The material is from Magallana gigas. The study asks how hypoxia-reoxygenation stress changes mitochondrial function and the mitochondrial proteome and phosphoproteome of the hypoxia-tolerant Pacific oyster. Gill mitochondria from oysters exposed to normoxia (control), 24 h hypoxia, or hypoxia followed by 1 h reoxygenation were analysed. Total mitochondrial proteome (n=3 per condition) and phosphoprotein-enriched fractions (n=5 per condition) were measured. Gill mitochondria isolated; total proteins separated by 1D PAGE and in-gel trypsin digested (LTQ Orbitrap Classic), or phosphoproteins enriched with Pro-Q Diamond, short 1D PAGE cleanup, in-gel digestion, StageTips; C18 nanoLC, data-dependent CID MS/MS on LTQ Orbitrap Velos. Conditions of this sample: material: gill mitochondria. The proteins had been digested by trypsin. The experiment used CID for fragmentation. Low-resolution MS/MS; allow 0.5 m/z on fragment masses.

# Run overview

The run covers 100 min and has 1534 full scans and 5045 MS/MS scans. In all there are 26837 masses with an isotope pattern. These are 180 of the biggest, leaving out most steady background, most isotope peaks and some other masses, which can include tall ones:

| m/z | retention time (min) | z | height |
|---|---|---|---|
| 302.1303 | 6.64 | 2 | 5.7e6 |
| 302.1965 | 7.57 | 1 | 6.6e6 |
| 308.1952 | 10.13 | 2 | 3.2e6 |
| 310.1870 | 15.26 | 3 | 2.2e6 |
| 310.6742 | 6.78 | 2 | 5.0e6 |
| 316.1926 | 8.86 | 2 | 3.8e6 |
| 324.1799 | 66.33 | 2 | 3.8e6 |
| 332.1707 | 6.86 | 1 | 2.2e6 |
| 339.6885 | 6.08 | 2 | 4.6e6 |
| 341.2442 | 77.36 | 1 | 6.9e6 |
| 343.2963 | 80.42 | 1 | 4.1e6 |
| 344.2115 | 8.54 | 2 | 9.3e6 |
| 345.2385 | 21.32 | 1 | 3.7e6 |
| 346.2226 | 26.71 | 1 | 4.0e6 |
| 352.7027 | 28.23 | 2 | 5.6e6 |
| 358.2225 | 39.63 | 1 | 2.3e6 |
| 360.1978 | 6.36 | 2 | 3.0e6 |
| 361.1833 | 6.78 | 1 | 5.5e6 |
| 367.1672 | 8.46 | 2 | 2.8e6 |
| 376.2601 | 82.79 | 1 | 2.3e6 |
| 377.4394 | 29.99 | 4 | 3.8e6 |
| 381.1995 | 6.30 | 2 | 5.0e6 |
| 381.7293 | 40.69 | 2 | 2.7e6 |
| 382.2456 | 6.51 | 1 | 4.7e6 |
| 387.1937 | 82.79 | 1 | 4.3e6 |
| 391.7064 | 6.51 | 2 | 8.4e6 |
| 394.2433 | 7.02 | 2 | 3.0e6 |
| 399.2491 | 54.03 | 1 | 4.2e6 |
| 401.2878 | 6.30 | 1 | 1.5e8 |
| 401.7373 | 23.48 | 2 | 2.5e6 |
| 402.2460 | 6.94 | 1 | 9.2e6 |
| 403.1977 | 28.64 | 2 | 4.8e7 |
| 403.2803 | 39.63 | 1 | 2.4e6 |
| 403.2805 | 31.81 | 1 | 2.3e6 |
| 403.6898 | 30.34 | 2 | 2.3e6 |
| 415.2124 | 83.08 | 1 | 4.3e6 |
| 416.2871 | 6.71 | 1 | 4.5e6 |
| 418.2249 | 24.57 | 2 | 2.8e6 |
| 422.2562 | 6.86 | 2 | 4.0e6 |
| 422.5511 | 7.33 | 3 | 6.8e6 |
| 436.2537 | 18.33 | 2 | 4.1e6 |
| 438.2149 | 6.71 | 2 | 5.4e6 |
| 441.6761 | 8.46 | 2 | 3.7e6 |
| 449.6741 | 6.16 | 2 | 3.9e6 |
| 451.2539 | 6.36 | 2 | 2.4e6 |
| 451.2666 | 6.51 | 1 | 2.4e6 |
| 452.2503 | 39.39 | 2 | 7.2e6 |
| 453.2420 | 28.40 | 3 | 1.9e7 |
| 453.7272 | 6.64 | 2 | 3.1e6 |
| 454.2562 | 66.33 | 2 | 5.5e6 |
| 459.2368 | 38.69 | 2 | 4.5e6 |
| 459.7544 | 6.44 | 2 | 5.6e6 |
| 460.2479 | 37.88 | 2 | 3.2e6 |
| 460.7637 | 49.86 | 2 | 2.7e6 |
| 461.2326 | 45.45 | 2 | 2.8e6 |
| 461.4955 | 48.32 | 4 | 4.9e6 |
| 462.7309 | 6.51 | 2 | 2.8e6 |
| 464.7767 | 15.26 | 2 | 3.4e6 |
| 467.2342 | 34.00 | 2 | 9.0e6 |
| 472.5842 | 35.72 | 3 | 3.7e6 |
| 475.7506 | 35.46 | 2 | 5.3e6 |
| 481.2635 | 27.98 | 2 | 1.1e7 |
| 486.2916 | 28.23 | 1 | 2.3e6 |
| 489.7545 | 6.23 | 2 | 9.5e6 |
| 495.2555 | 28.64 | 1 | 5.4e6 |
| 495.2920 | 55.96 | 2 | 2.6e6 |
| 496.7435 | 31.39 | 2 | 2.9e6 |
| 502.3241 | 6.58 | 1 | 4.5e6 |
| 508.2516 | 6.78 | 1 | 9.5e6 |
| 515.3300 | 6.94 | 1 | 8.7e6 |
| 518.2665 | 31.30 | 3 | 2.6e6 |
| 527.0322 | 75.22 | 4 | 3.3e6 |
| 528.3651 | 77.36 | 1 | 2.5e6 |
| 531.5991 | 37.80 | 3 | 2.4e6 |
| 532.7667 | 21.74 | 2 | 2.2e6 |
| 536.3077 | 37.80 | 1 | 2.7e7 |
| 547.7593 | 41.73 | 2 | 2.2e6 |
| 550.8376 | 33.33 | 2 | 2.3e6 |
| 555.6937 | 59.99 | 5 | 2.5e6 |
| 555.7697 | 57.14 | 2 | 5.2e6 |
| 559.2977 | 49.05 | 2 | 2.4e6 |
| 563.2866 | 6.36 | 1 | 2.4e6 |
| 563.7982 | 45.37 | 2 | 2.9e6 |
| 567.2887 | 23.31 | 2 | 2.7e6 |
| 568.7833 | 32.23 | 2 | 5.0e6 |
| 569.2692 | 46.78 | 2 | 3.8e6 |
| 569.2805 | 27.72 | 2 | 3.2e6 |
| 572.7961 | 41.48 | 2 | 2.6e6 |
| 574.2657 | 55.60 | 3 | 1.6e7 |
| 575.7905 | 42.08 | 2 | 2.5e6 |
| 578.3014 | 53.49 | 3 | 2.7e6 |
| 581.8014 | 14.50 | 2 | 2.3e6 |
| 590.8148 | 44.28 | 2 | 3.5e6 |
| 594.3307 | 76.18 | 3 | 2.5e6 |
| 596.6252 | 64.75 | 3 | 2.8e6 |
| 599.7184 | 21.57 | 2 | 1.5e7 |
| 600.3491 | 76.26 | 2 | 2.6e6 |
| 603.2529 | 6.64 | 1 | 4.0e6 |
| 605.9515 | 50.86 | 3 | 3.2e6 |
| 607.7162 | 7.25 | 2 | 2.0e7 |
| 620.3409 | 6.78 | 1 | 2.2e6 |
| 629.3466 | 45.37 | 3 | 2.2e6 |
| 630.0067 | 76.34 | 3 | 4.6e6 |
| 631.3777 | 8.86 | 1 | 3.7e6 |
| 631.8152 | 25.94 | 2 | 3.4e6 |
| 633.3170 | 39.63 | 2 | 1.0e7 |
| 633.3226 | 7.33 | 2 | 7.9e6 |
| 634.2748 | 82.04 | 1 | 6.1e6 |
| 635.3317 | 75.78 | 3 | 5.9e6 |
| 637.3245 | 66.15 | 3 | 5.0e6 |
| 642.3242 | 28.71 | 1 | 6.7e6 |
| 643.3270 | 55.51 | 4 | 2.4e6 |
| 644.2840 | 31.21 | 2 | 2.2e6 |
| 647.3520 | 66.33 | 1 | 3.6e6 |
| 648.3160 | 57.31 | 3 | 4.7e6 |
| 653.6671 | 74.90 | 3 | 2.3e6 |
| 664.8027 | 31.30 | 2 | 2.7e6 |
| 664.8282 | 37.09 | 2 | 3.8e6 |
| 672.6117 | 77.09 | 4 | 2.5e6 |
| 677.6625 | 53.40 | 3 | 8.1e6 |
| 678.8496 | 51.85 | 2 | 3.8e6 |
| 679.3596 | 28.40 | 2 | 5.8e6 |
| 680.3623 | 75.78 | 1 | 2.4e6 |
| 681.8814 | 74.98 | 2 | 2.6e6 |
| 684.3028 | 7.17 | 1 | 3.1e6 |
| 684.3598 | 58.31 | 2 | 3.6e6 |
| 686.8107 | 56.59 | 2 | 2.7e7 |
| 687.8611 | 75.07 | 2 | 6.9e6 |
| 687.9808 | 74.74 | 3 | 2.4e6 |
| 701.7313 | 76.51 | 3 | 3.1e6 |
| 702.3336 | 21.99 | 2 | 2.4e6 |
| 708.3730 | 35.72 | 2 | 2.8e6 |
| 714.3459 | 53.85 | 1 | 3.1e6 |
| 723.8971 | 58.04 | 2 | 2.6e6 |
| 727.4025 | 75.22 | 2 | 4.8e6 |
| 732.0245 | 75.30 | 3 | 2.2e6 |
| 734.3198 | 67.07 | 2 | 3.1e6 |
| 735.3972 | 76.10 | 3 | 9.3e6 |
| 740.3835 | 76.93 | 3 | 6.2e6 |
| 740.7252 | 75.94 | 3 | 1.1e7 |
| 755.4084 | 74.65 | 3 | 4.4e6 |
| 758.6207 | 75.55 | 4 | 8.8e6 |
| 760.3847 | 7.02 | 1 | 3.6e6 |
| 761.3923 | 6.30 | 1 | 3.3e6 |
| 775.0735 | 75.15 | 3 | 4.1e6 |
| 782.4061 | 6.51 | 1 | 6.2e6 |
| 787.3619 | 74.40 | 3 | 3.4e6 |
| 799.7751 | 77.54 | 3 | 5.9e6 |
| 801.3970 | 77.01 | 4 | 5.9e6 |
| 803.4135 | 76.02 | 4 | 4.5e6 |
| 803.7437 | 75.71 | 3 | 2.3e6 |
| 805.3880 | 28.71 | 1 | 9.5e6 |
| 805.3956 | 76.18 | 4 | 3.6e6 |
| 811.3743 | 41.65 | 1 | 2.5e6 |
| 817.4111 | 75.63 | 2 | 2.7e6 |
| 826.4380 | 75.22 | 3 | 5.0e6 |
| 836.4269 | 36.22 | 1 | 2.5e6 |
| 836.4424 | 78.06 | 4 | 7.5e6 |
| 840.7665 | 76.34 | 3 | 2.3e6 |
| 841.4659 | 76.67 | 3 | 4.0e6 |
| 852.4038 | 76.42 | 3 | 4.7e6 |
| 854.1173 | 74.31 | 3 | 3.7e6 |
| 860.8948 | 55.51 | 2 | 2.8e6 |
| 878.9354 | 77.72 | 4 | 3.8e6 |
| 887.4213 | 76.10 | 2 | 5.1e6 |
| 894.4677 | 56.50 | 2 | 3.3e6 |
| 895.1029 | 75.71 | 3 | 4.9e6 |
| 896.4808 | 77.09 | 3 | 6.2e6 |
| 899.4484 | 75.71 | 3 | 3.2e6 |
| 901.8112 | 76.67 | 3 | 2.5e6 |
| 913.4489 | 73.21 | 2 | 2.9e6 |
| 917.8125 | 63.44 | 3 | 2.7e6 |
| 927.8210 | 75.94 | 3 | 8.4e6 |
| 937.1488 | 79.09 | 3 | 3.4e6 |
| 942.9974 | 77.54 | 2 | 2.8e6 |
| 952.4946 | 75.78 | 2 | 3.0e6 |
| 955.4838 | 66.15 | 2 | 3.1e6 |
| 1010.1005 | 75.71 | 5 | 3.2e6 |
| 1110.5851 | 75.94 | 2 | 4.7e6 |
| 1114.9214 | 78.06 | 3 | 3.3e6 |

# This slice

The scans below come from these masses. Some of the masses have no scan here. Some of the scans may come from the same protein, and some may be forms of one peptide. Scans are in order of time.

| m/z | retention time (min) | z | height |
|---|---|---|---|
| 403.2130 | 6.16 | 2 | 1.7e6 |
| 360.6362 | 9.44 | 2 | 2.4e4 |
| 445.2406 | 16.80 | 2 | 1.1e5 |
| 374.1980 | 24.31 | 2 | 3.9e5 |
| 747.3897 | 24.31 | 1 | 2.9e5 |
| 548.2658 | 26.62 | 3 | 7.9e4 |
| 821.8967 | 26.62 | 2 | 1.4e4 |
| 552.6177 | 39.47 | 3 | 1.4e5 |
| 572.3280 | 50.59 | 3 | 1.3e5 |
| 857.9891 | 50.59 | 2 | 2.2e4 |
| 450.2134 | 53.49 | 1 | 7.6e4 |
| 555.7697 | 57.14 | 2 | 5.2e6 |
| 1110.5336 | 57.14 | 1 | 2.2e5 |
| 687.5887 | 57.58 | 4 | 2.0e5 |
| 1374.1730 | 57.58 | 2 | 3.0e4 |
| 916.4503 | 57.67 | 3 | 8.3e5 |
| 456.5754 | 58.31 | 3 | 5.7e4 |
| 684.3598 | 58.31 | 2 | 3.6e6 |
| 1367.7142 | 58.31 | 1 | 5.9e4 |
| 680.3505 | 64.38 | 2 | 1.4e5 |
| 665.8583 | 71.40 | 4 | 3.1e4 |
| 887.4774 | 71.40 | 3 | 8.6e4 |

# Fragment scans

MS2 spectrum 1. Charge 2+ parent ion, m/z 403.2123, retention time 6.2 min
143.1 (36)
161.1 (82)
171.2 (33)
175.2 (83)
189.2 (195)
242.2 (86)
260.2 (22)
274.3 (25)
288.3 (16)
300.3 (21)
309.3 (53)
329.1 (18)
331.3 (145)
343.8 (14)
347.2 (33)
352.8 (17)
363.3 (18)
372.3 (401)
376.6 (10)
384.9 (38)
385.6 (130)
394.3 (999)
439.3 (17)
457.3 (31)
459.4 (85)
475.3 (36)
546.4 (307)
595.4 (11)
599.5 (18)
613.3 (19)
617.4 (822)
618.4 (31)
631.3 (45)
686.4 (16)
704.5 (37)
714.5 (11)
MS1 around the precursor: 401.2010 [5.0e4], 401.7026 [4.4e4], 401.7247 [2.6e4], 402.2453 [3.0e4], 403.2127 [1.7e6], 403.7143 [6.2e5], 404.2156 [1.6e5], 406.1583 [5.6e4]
Peak labels: [(175.2, "y(1) +R"), (274.3, "y(2) +V"), (331.3, "y(3) +G"), (459.4, "y(4) +Q"), (546.4, "y(5) +S"), (617.4, "y(6) +A"), (309.3, "y(6)^2"), (704.5, "y(7) +S"), (189.2, "b(2) +TS"), (260.2, "b(3) +A"), (347.2, "b(4) +S"), (475.3, "b(5) +Q"), (631.3, "b(7) +GV"), (300.3, "y(6)-H2O^2"), (171.2, "b(2)-H2O"), (242.2, "b(3)-H2O"), (457.3, "b(5)-H2O"), (161.1, "a(2)"), (394.3, "parent-H2O^2"), (618.4, "y(6) iso1")]
ID: TSASQGVR
Probability correct: 0.99
Source protein: NADH dehydrogenase [ubiquinone] 1 alpha subcomplex subunit 2 (A0A8W8LC85, Magallana gigas)

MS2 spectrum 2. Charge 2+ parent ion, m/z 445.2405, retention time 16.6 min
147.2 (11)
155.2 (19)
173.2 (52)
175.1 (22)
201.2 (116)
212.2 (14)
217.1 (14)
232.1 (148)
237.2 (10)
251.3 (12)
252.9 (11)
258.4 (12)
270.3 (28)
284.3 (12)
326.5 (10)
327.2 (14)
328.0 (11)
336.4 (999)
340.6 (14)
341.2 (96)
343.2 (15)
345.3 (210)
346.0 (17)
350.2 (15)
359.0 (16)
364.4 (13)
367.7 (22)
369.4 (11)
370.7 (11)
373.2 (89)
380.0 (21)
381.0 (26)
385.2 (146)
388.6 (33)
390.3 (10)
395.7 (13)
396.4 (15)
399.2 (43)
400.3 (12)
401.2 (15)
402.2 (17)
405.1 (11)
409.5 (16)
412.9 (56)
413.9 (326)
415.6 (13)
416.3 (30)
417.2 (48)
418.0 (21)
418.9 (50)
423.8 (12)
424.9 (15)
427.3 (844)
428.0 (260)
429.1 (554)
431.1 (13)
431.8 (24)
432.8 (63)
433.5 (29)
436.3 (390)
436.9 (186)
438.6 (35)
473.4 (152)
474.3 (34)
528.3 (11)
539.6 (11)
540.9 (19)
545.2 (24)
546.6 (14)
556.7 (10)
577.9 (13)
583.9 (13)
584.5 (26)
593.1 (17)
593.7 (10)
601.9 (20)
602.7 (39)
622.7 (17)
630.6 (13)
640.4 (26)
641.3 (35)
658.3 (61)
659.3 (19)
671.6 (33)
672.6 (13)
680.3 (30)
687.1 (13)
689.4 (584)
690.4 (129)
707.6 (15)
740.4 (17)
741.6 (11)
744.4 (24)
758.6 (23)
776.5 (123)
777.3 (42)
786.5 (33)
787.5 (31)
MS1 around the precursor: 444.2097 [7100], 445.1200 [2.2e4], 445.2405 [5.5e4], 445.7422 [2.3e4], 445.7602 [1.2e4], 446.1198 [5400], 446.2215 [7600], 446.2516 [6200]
Peak labels: [(175.1, "y(1) +R"), (232.1, "y(2) +G"), (345.3, "y(3) +I"), (473.4, "y(4) +Q"), (689.4, "y(6) +SE"), (776.5, "y(7) +S"), (201.2, "b(2) +LS"), (417.2, "b(4) +SE"), (545.2, "b(5) +Q"), (658.3, "b(6) +I"), (336.4, "y(6)-H2O^2"), (270.3, "b(3)-H2O"), (399.2, "b(4)-H2O"), (640.4, "b(6)-H2O"), (641.3, "b(6)-NH3"), (173.2, "a(2)"), (436.3, "parent-H2O^2"), (400.3, "b(4)-H2O iso1"), (474.3, "y(4) iso1"), (659.3, "b(6) iso1"), (690.4, "y(6) iso1"), (777.3, "y(7) iso1")]
ID: LSSEQIGR
Probability correct: 0.99
Source protein: GMP synthase (glutamine-hydrolyzing) (CGI_10025128, K1R7T0, Magallana gigas)

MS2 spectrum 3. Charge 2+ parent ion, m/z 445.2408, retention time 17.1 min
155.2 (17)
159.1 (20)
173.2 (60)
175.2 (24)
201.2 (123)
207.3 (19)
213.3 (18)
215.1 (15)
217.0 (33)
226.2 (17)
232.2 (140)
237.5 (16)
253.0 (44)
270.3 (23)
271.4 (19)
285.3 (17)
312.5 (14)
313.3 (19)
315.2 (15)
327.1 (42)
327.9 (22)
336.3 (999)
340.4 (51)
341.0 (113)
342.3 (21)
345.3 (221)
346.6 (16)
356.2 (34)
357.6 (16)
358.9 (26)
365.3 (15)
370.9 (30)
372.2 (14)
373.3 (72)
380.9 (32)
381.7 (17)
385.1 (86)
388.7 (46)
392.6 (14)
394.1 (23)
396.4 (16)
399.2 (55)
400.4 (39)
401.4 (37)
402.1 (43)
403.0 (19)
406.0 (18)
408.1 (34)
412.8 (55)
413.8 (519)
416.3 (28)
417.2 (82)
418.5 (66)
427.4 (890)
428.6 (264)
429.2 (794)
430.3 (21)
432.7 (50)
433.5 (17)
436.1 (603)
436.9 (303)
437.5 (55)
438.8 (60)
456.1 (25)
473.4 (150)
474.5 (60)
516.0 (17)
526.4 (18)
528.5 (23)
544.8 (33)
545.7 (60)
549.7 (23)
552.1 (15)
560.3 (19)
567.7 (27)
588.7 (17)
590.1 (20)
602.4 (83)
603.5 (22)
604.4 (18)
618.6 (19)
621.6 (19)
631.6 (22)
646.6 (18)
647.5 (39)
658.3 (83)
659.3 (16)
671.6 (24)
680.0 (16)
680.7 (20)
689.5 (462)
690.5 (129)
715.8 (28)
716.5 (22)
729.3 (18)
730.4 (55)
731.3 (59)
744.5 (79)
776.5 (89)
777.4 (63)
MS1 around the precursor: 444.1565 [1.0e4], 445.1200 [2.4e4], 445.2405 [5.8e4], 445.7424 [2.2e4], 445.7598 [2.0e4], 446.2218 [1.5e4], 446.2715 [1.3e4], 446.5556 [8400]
Same precursor as scan 2 and at about the same time. Recurring here: that scan's b(4), b(6), y(1), y(2), y(3), y(4), y(6) and y(7).
Peak labels: [(175.2, "y(1) +R"), (232.2, "y(2) +G"), (345.3, "y(3) +I"), (473.4, "y(4) +Q"), (602.4, "y(5) +E"), (689.5, "y(6) +S"), (776.5, "y(7) +S"), (201.2, "b(2) +LS"), (417.2, "b(4) +SE"), (658.3, "b(6) +QI"), (270.3, "b(3)-H2O"), (399.2, "b(4)-H2O"), (173.2, "a(2)"), (436.1, "parent-H2O^2"), (474.5, "y(4) iso1"), (603.5, "y(5) iso1"), (659.3, "b(6) iso1"), (690.5, "y(6) iso1")]
ID: LSSEQIGR
Probability correct: 0.99
Source protein: GMP synthase (glutamine-hydrolyzing) (CGI_10025128, K1R7T0, Magallana gigas)

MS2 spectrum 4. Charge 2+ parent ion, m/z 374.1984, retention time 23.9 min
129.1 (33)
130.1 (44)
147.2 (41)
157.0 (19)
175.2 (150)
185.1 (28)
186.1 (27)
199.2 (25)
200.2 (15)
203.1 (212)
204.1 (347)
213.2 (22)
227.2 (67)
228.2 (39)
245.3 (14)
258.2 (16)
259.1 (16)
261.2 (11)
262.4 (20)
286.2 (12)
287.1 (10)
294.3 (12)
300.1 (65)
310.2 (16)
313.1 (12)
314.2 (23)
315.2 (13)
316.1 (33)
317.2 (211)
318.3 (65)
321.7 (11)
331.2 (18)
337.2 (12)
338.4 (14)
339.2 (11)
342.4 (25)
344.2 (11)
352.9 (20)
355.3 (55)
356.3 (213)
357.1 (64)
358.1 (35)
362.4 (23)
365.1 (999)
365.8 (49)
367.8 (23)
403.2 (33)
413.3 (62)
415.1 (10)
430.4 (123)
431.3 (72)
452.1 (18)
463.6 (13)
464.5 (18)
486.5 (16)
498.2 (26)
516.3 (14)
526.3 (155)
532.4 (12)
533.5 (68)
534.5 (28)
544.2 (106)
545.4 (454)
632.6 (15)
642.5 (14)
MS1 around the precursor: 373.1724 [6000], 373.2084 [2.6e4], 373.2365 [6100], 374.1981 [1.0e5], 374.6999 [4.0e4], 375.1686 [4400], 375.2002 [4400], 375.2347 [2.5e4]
Peak labels: [(147.2, "y(1) +K"), (204.1, "y(2) +G"), (317.2, "y(3) +L"), (430.4, "y(4) +I"), (545.4, "y(5) +D"), (203.1, "b(2) +DS"), (544.2, "b(5) +DIL"), (129.1, "y(1)-H2O"), (130.1, "y(1)-NH3"), (185.1, "b(2)-H2O"), (526.3, "b(5)-H2O"), (175.2, "a(2)"), (365.1, "parent-H2O^2")]
ID: DSDILGK
Probability correct: 0.99
Source protein: 10 kDa heat shock protein, mitochondrial (A0A8W8MC84, Magallana gigas)

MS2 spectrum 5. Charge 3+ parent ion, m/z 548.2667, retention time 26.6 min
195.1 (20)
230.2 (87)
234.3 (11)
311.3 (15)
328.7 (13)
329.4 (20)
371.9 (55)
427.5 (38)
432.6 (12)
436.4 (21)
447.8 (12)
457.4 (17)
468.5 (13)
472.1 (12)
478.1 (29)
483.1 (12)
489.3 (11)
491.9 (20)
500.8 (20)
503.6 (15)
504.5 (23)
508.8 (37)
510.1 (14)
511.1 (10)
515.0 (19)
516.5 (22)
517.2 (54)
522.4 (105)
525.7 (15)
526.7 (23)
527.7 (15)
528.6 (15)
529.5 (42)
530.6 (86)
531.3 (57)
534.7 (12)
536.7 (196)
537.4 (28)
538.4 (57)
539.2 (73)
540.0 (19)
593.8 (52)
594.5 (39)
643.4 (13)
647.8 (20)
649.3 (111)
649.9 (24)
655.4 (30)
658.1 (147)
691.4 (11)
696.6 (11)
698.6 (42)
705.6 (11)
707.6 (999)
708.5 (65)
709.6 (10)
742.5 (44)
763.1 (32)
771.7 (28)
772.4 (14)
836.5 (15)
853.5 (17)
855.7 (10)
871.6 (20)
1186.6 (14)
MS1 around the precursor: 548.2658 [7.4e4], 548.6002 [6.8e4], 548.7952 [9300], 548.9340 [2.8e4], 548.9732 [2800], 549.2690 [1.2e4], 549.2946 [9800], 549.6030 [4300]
Peak labels: [(655.4, "y(6)"), (742.5, "y(7) +S"), (371.9, "y(7)^2"), (436.4, "y(8)^2 +E"), (593.8, "y(10)^2 +WE"), (658.1, "y(11)^2 +Q"), (707.6, "y(12)^2 +V"), (771.7, "y(13)^2 +Q"), (230.2, "b(2) +TQ"), (427.5, "y(8)-H2O^2"), (491.9, "y(9)-H2O^2"), (698.6, "y(12)-H2O^2")]
ID: TQVQWEESGQHVSK
Probability correct: 0.99
Source protein: BolA-like protein 1 (A0A8W8JZ94, Magallana gigas)

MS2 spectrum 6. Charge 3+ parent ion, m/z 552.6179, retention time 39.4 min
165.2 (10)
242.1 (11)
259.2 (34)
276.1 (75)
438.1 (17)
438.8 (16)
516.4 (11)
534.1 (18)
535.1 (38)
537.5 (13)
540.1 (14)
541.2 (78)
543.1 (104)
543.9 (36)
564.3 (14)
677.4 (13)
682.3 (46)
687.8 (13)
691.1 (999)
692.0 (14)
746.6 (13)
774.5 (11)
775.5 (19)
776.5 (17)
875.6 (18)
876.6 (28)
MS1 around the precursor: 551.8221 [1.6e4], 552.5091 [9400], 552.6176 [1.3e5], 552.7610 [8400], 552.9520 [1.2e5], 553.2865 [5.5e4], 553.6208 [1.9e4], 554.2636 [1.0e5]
Peak labels: [(691.1, "y(12)^2"), (276.1, "b(2) +FQ"), (259.2, "b(2)-NH3")]
ID: FQPQHLEVINESSK
Probability correct: 0.90
Source protein: BolA-like protein 1 (A0A8W8JZ94, Magallana gigas)

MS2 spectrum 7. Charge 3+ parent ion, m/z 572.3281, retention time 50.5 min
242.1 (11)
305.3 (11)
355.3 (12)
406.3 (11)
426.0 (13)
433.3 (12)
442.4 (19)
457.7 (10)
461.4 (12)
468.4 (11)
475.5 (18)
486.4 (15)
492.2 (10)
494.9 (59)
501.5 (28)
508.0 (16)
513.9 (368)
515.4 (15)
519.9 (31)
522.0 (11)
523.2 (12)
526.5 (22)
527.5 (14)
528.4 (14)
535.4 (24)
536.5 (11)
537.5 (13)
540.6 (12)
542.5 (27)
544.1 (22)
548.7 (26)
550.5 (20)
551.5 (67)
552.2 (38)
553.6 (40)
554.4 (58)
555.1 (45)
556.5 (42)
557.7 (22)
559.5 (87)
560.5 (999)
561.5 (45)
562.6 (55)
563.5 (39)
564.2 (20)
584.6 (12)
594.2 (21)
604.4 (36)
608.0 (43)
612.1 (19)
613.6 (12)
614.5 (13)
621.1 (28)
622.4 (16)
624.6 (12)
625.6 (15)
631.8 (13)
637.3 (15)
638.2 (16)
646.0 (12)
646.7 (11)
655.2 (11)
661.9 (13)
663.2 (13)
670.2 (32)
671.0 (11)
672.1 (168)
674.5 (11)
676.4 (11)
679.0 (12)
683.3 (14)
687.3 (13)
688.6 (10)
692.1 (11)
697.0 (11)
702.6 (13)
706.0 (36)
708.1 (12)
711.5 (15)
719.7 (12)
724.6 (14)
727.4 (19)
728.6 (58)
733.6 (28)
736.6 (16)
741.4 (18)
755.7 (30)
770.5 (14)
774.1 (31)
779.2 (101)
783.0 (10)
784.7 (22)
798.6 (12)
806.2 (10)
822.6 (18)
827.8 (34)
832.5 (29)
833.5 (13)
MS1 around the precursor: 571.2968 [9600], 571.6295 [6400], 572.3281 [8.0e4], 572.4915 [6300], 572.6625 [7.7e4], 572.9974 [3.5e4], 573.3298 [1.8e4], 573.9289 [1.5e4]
Peak labels: [(604.4, "y(6)"), (832.5, "y(8) +VE"), (494.9, "y(9)^2 +R"), (551.5, "y(10)^2 +I"), (608.0, "y(11)^2 +I"), (672.1, "y(12)^2 +Q"), (728.6, "y(13)^2 +I"), (779.2, "y(14)^2 +T"), (556.5, "b(10)^2"), (706.0, "b(13)^2 +EVA"), (513.9, "y(14)-H2O^3"), (833.5, "y(8) iso1")]
ID: ASTIQIIRVEEVAASK
Probability correct: 0.99
Source protein: 60S ribosomal protein L18a (CGI_10026412, K1RDM2, Magallana gigas)

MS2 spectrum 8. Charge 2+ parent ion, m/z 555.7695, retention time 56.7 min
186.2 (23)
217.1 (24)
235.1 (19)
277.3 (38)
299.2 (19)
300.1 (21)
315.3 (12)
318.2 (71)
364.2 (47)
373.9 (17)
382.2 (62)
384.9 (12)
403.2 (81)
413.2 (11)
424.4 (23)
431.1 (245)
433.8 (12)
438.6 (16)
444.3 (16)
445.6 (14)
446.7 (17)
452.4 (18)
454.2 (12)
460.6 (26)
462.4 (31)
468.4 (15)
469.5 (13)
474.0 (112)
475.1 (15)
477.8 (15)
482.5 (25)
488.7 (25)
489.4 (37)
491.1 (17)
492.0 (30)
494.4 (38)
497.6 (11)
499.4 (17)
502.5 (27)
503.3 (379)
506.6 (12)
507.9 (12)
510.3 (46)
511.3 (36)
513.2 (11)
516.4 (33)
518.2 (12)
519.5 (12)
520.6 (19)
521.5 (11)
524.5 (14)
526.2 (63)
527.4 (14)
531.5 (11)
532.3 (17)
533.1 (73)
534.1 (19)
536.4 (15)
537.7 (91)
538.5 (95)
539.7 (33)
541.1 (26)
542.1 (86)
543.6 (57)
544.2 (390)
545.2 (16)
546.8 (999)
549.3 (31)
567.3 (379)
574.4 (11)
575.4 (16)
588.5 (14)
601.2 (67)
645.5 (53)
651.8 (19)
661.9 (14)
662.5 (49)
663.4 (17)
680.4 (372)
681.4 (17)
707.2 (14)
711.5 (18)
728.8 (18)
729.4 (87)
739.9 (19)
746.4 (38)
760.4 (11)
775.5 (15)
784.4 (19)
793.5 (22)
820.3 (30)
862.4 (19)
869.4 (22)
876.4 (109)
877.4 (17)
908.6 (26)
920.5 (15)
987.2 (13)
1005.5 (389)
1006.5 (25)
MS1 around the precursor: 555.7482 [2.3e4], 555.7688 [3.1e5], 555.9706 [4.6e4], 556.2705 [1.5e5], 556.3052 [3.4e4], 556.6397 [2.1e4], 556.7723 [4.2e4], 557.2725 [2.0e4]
Against scan 4, this peptide measures about 363.14 Da heavier. The peaks in common include that scan's b(5). Moved by the same mass: scan 4's y(1) to 510.3 (y(4) here), y(2) to 567.3 (y(5) here), y(3) to 680.4 (y(6) here), y(4) to 793.5 (y(7) here), y(5) to 908.6 (y(8) here).
Peak labels: [(382.2, "y(3) +FES"), (510.3, "y(4) +K"), (567.3, "y(5) +G"), (680.4, "y(6) +L"), (793.5, "y(7) +I"), (908.6, "y(8) +D"), (318.2, "b(3) +DSD"), (431.1, "b(4) +I"), (544.2, "b(5) +L"), (601.2, "b(6) +G"), (729.4, "b(7) +K"), (876.4, "b(8) +F"), (1005.5, "b(9) +E"), (503.3, "b(9)^2"), (217.1, "y(2)-H2O"), (364.2, "y(3)-H2O"), (549.3, "y(5)-H2O"), (662.5, "y(6)-H2O"), (300.1, "b(3)-H2O"), (526.2, "b(5)-H2O"), (403.2, "a(4)"), (516.4, "a(5)"), (546.8, "parent-H2O^2"), (545.2, "b(5) iso1"), (663.4, "y(6)-H2O iso1"), (681.4, "y(6) iso1"), (877.4, "b(8) iso1"), (1006.5, "b(9) iso1")]
ID: DSDILGKFES
Probability correct: 0.99
Source protein: 10 kDa heat shock protein, mitochondrial (A0A8W8MC84, Magallana gigas)

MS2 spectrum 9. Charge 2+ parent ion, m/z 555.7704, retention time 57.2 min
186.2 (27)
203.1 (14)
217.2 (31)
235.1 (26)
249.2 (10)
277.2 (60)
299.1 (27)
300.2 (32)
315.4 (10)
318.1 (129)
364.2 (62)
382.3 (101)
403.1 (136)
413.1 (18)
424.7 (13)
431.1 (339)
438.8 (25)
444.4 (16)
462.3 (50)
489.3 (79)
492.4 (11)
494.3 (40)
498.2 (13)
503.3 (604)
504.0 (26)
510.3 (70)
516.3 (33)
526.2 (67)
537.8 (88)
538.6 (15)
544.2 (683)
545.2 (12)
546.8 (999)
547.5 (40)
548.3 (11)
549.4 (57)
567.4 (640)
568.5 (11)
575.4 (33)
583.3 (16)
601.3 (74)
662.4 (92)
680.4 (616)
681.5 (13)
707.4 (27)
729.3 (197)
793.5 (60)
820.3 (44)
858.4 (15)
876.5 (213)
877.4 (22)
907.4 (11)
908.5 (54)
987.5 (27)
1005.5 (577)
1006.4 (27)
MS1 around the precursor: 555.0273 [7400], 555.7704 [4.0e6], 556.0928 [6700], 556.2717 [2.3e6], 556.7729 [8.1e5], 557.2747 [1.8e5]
Same precursor as scan 8. The peaks in common include scan 8's b(9), b(9)^2, y(3), y(4), y(5), y(6), y(7) and y(8).
Peak labels: [(235.1, "y(2) +ES"), (382.3, "y(3) +F"), (510.3, "y(4) +K"), (567.4, "y(5) +G"), (680.4, "y(6) +L"), (793.5, "y(7) +I"), (908.5, "y(8) +D"), (203.1, "b(2) +DS"), (318.1, "b(3) +D"), (431.1, "b(4) +I"), (544.2, "b(5) +L"), (601.3, "b(6) +G"), (729.3, "b(7) +K"), (876.5, "b(8) +F"), (1005.5, "b(9) +E"), (503.3, "b(9)^2"), (217.2, "y(2)-H2O"), (364.2, "y(3)-H2O"), (549.4, "y(5)-H2O"), (662.4, "y(6)-H2O"), (300.2, "b(3)-H2O"), (413.1, "b(4)-H2O"), (526.2, "b(5)-H2O"), (583.3, "b(6)-H2O"), (858.4, "b(8)-H2O"), (987.5, "b(9)-H2O"), (403.1, "a(4)"), (516.3, "a(5)"), (546.8, "parent-H2O^2"), (545.2, "b(5) iso1"), (568.5, "y(5) iso1"), (681.5, "y(6) iso1"), (877.4, "b(8) iso1"), (1006.4, "b(9) iso1")]
ID: DSDILGKFES
Probability correct: 0.99
Source protein: 10 kDa heat shock protein, mitochondrial (A0A8W8MC84, Magallana gigas)

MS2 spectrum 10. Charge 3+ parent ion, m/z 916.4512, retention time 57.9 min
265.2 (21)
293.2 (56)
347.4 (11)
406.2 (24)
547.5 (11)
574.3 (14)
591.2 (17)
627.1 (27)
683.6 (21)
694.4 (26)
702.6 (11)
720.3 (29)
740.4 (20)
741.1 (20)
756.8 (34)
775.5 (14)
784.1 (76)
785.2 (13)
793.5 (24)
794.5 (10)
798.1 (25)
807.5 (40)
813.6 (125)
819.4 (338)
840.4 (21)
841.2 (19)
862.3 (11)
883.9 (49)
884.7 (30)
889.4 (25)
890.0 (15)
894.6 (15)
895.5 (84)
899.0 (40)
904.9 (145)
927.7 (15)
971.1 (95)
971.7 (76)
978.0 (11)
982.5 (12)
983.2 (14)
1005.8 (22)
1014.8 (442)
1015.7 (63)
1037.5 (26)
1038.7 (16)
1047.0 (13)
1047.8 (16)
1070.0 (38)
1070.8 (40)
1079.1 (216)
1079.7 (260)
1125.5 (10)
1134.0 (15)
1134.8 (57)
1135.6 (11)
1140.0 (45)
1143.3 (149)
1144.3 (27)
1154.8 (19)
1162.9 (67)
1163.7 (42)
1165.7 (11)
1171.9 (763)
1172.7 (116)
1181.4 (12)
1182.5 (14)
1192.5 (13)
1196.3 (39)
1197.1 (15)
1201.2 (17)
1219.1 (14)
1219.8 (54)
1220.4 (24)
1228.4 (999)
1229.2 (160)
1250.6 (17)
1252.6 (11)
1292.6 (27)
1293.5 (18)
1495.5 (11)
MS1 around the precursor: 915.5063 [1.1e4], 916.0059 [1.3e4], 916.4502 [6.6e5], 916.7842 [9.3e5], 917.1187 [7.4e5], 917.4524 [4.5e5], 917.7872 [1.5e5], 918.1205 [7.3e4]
Peak labels: [(694.4, "y(6)"), (793.5, "y(7) +V"), (1037.5, "y(9) +DE"), (627.1, "y(11)^2 +SK"), (683.6, "y(12)^2 +L"), (784.1, "y(14)^2 +SN"), (840.4, "y(15)^2 +L"), (883.9, "y(16)^2 +S"), (971.1, "y(18)^2 +SS"), (1014.8, "y(19)^2 +S"), (1079.1, "y(20)^2 +E"), (1143.3, "y(21)^2 +Q"), (1171.9, "y(22)^2 +G"), (1228.4, "y(23)^2 +L"), (819.4, "y(23)^3"), (293.2, "b(2) +YE"), (406.2, "b(3) +L"), (720.3, "b(6) +GQE"), (807.5, "b(7) +S"), (1070.0, "y(20)-H2O^2"), (813.6, "y(23)-NH3^3 or y(23)-H2O^3"), (904.9, "b(17)-NH3^2 or b(17)-H2O^2"), (794.5, "y(7) iso1"), (1038.7, "y(9) iso1")]
ID: YELGQESSSSLSNLSKDEVM[Oxidation]TVVTK
Probability correct: 0.99
Source protein: NADH dehydrogenase [ubiquinone] 1 alpha subcomplex subunit 2 (A0A8W8LC85, Magallana gigas)

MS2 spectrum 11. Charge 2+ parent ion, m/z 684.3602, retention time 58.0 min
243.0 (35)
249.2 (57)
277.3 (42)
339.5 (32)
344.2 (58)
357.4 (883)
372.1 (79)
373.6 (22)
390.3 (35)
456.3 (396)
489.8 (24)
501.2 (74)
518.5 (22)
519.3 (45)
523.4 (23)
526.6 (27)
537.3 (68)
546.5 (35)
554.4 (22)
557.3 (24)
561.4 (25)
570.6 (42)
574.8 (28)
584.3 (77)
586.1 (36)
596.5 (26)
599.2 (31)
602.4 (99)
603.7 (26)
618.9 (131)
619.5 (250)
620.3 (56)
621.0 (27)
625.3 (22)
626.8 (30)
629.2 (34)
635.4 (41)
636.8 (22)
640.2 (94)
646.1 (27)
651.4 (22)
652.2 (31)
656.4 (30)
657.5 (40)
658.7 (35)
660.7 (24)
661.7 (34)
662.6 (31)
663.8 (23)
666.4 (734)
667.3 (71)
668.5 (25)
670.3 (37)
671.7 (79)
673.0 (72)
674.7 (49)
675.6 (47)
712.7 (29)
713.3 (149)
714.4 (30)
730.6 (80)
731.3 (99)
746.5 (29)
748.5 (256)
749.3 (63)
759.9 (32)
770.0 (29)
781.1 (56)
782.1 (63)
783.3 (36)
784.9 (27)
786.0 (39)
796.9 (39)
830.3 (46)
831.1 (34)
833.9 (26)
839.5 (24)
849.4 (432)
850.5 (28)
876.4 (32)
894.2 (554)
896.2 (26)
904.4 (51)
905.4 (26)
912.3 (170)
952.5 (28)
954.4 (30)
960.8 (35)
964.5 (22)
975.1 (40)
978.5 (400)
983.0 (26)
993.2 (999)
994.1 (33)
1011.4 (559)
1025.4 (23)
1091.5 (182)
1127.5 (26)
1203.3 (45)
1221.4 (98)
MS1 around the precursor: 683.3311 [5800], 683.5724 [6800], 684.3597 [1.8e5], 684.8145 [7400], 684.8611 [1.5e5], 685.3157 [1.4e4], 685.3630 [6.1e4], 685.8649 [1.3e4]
Peak labels: [(357.4, "y(3) +PIK"), (456.3, "y(4) +V"), (619.5, "y(5) +Y"), (748.5, "y(6) +E"), (849.4, "y(7) +T"), (978.5, "y(8) +E"), (1091.5, "y(9) +I"), (390.3, "b(3) +EFI"), (519.3, "b(4) +E"), (912.3, "b(7) +TEY"), (1011.4, "b(8) +V"), (1221.4, "b(10) +PI"), (730.6, "y(6)-H2O"), (372.1, "b(3)-H2O"), (501.2, "b(4)-H2O"), (249.2, "a(2)"), (602.4, "y(5)-NH3 or b(5)-H2O"), (731.3, "b(6)-H2O or y(6)-NH3"), (850.5, "y(7) iso1")]
ID: EFIETEYVPIK
Probability correct: 0.99
Source protein: NADH dehydrogenase [ubiquinone] 1 alpha subcomplex subunit 2 (A0A8W8LC85, Magallana gigas)

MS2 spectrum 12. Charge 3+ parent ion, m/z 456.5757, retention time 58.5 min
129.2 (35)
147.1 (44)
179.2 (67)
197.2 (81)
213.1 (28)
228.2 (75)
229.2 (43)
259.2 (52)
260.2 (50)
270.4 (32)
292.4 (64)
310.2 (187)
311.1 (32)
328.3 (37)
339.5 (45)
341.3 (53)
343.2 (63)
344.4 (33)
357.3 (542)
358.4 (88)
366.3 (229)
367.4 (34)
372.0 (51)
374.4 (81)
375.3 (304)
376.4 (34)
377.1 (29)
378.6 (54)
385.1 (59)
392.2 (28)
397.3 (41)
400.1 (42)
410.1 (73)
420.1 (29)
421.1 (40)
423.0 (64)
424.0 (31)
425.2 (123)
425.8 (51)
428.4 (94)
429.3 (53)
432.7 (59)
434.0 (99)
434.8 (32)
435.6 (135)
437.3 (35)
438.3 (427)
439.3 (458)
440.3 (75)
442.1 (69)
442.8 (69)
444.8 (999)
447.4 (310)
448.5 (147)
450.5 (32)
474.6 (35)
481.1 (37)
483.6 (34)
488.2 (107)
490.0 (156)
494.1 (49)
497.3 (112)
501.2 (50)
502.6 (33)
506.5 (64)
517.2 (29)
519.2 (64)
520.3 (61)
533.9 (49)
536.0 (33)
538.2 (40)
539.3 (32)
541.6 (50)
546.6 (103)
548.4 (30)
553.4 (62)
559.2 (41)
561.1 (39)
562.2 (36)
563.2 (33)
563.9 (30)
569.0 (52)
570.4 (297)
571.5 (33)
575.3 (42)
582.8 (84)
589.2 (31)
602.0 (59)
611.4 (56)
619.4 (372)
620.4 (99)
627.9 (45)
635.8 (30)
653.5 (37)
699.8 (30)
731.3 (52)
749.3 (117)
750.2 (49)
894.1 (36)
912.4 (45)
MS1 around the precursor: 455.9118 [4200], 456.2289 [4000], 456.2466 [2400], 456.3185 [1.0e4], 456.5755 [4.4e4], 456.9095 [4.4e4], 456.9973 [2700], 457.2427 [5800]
Same neutral mass as scan 11, at another charge and at about the same time. Shared peaks include scan 11's b(4), b(7), y(3) and y(5).
Peak labels: [(147.1, "y(1) +K"), (357.3, "y(3) +PI"), (619.4, "y(5) +YV"), (310.2, "y(5)^2"), (425.2, "y(7)^2 +TE"), (490.0, "y(8)^2 +E"), (546.6, "y(9)^2 +I"), (519.2, "b(4)"), (749.3, "b(6) +TE"), (912.4, "b(7) +Y"), (438.3, "y(4)-H2O"), (439.3, "y(4)-NH3"), (497.3, "b(8)-H2O^2"), (358.4, "y(3) iso1"), (440.3, "y(4)-NH3 iso1"), (750.2, "b(6) iso1")]
ID: EFIETEYVPIK
Probability correct: 0.99
Source protein: NADH dehydrogenase [ubiquinone] 1 alpha subcomplex subunit 2 (A0A8W8LC85, Magallana gigas)

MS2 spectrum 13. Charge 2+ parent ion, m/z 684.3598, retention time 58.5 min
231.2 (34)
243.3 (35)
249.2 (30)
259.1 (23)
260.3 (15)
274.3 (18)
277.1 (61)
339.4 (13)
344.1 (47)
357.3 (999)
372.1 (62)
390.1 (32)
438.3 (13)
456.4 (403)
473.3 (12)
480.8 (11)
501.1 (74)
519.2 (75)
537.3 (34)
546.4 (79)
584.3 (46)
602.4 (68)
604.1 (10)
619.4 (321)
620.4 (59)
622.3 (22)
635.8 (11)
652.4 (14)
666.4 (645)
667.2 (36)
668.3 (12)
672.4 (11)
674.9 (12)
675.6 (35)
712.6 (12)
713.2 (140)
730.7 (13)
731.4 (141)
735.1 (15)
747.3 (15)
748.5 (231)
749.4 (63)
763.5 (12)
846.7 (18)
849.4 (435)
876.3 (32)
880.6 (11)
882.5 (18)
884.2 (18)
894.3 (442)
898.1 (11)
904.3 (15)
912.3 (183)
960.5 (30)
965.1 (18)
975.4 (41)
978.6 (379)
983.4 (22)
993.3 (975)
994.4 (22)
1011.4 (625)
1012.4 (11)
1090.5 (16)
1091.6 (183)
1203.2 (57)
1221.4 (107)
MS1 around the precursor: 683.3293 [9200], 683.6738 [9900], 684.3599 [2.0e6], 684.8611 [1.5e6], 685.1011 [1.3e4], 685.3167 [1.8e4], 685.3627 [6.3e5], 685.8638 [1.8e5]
Same neutral mass as scan 12, in a different charge state and at about the same time. Recurring here: that scan's b(4), b(7), y(3), y(5) and y(9)^2.
Peak labels: [(357.3, "y(3) +PIK"), (456.4, "y(4) +V"), (619.4, "y(5) +Y"), (748.5, "y(6) +E"), (849.4, "y(7) +T"), (978.6, "y(8) +E"), (1091.6, "y(9) +I"), (546.4, "y(9)^2"), (277.1, "b(2) +EF"), (390.1, "b(3) +I"), (519.2, "b(4) +E"), (912.3, "b(7) +TEY"), (1011.4, "b(8) +V"), (1221.4, "b(10) +PI"), (243.3, "y(2)-NH3"), (960.5, "y(8)-H2O"), (537.3, "y(9)-H2O^2"), (259.1, "b(2)-H2O"), (372.1, "b(3)-H2O"), (501.1, "b(4)-H2O"), (894.3, "b(7)-H2O"), (249.2, "a(2)"), (731.4, "b(6)-H2O or y(6)-NH3"), (1012.4, "b(8) iso1")]
ID: EFIETEYVPIK
Probability correct: 0.99
Source protein: NADH dehydrogenase [ubiquinone] 1 alpha subcomplex subunit 2 (A0A8W8LC85, Magallana gigas)

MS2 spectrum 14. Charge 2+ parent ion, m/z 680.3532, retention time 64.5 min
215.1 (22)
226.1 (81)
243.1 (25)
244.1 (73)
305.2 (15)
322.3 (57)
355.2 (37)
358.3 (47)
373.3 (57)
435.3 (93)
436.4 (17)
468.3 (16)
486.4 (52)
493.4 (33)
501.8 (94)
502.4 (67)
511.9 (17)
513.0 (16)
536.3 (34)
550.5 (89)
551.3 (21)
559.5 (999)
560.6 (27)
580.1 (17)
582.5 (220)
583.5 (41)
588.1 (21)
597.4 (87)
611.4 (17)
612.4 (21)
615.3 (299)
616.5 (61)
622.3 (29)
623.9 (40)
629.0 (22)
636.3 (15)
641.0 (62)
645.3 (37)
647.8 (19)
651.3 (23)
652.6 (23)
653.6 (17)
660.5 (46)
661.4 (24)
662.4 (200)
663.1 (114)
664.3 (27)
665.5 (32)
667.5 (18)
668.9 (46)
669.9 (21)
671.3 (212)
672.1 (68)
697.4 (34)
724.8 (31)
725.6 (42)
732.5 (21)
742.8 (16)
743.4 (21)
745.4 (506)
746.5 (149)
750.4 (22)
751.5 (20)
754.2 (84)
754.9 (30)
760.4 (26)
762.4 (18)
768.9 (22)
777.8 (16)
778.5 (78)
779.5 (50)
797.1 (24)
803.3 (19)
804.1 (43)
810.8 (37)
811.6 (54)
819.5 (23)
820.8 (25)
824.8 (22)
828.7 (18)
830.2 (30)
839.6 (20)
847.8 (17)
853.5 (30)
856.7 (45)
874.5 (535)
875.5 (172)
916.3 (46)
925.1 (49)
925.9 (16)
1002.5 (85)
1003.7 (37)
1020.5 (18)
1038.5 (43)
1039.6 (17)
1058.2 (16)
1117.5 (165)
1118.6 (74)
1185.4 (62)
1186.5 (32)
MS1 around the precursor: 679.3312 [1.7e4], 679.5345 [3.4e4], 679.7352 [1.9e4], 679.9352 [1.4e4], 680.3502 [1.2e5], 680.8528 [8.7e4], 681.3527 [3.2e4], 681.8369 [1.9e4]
Peak labels: [(322.3, "y(2) +FR"), (435.3, "y(3) +L"), (582.5, "y(4) +F"), (745.4, "y(5) +Y"), (874.5, "y(6) +E"), (1002.5, "y(7) +K"), (501.8, "y(7)^2"), (1117.5, "y(8) +D"), (559.5, "y(8)^2"), (243.1, "b(2) +LE"), (358.3, "b(3) +D"), (486.4, "b(4) +K"), (615.3, "b(5) +E"), (778.5, "b(6) +Y"), (1038.5, "b(8) +FL"), (550.5, "y(8)-H2O^2"), (226.1, "b(2)-NH3"), (597.4, "b(5)-H2O"), (760.4, "b(6)-H2O"), (215.1, "a(2)"), (671.3, "parent-H2O^2"), (436.4, "y(3) iso1"), (583.5, "y(4) iso1"), (616.5, "b(5) iso1"), (746.5, "y(5) iso1"), (779.5, "b(6) iso1"), (875.5, "y(6) iso1"), (1003.7, "y(7) iso1"), (1039.6, "b(8) iso1"), (1118.6, "y(8) iso1")]
ID: LEDKEYFLFR
Probability correct: 0.99
Source protein: 10 kDa heat shock protein, mitochondrial (A0A8W8MC84, Magallana gigas)

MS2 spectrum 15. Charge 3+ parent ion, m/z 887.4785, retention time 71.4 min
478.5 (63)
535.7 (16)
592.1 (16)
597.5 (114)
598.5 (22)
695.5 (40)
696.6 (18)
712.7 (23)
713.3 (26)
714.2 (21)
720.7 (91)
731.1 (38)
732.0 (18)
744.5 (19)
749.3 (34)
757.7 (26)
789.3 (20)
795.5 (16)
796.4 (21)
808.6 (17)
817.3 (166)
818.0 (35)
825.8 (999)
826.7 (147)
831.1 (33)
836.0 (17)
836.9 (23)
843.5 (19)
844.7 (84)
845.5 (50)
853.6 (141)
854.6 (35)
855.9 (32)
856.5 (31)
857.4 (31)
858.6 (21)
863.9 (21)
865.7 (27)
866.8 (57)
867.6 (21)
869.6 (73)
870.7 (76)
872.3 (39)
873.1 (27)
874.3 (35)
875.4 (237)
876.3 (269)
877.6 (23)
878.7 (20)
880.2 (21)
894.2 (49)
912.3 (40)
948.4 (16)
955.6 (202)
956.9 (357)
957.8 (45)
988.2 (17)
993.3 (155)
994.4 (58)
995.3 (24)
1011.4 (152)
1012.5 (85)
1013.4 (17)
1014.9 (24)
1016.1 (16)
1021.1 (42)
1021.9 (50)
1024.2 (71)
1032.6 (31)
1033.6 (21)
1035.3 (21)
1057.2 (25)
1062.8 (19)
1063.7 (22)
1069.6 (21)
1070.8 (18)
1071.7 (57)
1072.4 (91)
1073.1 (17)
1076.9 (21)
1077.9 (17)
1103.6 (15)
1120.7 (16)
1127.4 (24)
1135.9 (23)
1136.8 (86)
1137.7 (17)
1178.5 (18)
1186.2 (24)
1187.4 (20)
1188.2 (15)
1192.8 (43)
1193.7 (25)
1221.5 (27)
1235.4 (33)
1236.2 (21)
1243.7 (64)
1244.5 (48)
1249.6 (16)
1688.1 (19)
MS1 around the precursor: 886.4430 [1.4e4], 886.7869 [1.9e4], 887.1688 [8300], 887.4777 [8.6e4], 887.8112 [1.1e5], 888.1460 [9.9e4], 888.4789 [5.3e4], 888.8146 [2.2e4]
Against scan 11, this peptide measures about 1292.71 Da heavier. Shared peaks include that scan's b(7), b(8) and b(10).
Peak labels: [(597.5, "y(5)"), (955.6, "y(8) +PNF"), (1069.6, "y(9) +N"), (720.7, "y(12)^2 +KQN"), (825.8, "y(14)^2 +PI"), (875.4, "y(15)^2 +V"), (956.9, "y(16)^2 +Y"), (1021.1, "y(17)^2 +E"), (1071.7, "y(18)^2 +T"), (1192.8, "y(20)^2 +IE"), (749.3, "b(6)"), (912.3, "b(7) +Y"), (1011.4, "b(8) +V"), (1221.5, "b(10) +PI"), (796.4, "b(13)^2 +KQN"), (853.6, "b(14)^2 +N"), (1032.6, "b(17)^2 +PNF"), (1243.7, "b(21)^2"), (817.3, "y(14)-NH3^2"), (993.3, "b(8)-H2O"), (844.7, "y(21)^3 or b(14)-H2O^2"), (598.5, "y(5) iso1"), (994.4, "b(8)-H2O iso1"), (1012.5, "b(8) iso1")]
ID: EFIETEYVPIKQNNPNFPVLIR
Probability correct: 0.99
Source protein: NADH dehydrogenase [ubiquinone] 1 alpha subcomplex subunit 2 (A0A8W8LC85, Magallana gigas)

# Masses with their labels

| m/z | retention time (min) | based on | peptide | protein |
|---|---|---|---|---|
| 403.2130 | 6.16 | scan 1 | TSASQGVR | NADH dehydrogenase [ubiquinone] 1 alpha subcomplex subunit 2 (A0A8W8LC85) |
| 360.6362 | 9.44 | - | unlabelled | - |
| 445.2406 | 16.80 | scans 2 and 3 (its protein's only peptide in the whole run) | LSSEQIGR | GMP synthase (glutamine-hydrolyzing) (K1R7T0) (rests on one peptide) |
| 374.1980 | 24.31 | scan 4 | DSDILGK | 10 kDa heat shock protein, mitochondrial (A0A8W8MC84) |
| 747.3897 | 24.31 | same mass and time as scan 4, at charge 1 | DSDILGK | 10 kDa heat shock protein, mitochondrial (A0A8W8MC84) |
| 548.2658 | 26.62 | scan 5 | TQVQWEESGQHVSK | BolA-like protein 1 (A0A8W8JZ94) |
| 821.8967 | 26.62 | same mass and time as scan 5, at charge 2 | TQVQWEESGQHVSK | BolA-like protein 1 (A0A8W8JZ94) |
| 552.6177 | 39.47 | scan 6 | FQPQHLEVINESSK | BolA-like protein 1 (A0A8W8JZ94) |
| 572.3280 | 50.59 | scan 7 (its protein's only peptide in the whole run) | ASTIQIIRVEEVAASK | 60S ribosomal protein L18a (K1RDM2) (rests on one peptide) |
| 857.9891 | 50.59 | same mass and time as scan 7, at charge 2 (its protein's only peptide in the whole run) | ASTIQIIRVEEVAASK | 60S ribosomal protein L18a (K1RDM2) (rests on one peptide) |
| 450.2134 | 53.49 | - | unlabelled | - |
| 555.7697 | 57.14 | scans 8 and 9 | DSDILGKFES | 10 kDa heat shock protein, mitochondrial (A0A8W8MC84) |
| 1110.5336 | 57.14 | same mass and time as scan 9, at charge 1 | DSDILGKFES | 10 kDa heat shock protein, mitochondrial (A0A8W8MC84) |
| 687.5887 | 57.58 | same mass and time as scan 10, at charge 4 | YELGQESSSSLSNLSKDEVM[Oxidation]TVVTK | NADH dehydrogenase [ubiquinone] 1 alpha subcomplex subunit 2 (A0A8W8LC85) |
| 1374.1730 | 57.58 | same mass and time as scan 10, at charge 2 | YELGQESSSSLSNLSKDEVM[Oxidation]TVVTK | NADH dehydrogenase [ubiquinone] 1 alpha subcomplex subunit 2 (A0A8W8LC85) |
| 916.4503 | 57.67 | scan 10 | YELGQESSSSLSNLSKDEVM[Oxidation]TVVTK | NADH dehydrogenase [ubiquinone] 1 alpha subcomplex subunit 2 (A0A8W8LC85) |
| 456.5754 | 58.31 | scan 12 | EFIETEYVPIK | NADH dehydrogenase [ubiquinone] 1 alpha subcomplex subunit 2 (A0A8W8LC85) |
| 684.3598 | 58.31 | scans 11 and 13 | EFIETEYVPIK | NADH dehydrogenase [ubiquinone] 1 alpha subcomplex subunit 2 (A0A8W8LC85) |
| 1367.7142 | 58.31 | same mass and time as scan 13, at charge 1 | EFIETEYVPIK | NADH dehydrogenase [ubiquinone] 1 alpha subcomplex subunit 2 (A0A8W8LC85) |
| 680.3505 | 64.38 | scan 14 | LEDKEYFLFR | 10 kDa heat shock protein, mitochondrial (A0A8W8MC84) |
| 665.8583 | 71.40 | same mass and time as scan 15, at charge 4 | EFIETEYVPIKQNNPNFPVLIR | NADH dehydrogenase [ubiquinone] 1 alpha subcomplex subunit 2 (A0A8W8LC85) |
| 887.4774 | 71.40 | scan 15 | EFIETEYVPIKQNNPNFPVLIR | NADH dehydrogenase [ubiquinone] 1 alpha subcomplex subunit 2 (A0A8W8LC85) |

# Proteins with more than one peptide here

- Scans 1, 10, 11, 12, 13 and 15: 4 peptides of NADH dehydrogenase [ubiquinone] 1 alpha subcomplex subunit 2 (A0A8W8LC85, Magallana gigas). These scans cover residues 26-55 and 68-92 of its 96 residues.
- Scans 4, 8, 9 and 14: 3 peptides of 10 kDa heat shock protein, mitochondrial (A0A8W8MC84, Magallana gigas). These scans cover residues 106-125 of its 125 residues.
- Scans 5 and 6: 2 peptides of BolA-like protein 1 (A0A8W8JZ94, Magallana gigas). These scans cover residues 35-48 and 101-114 of its 124 residues.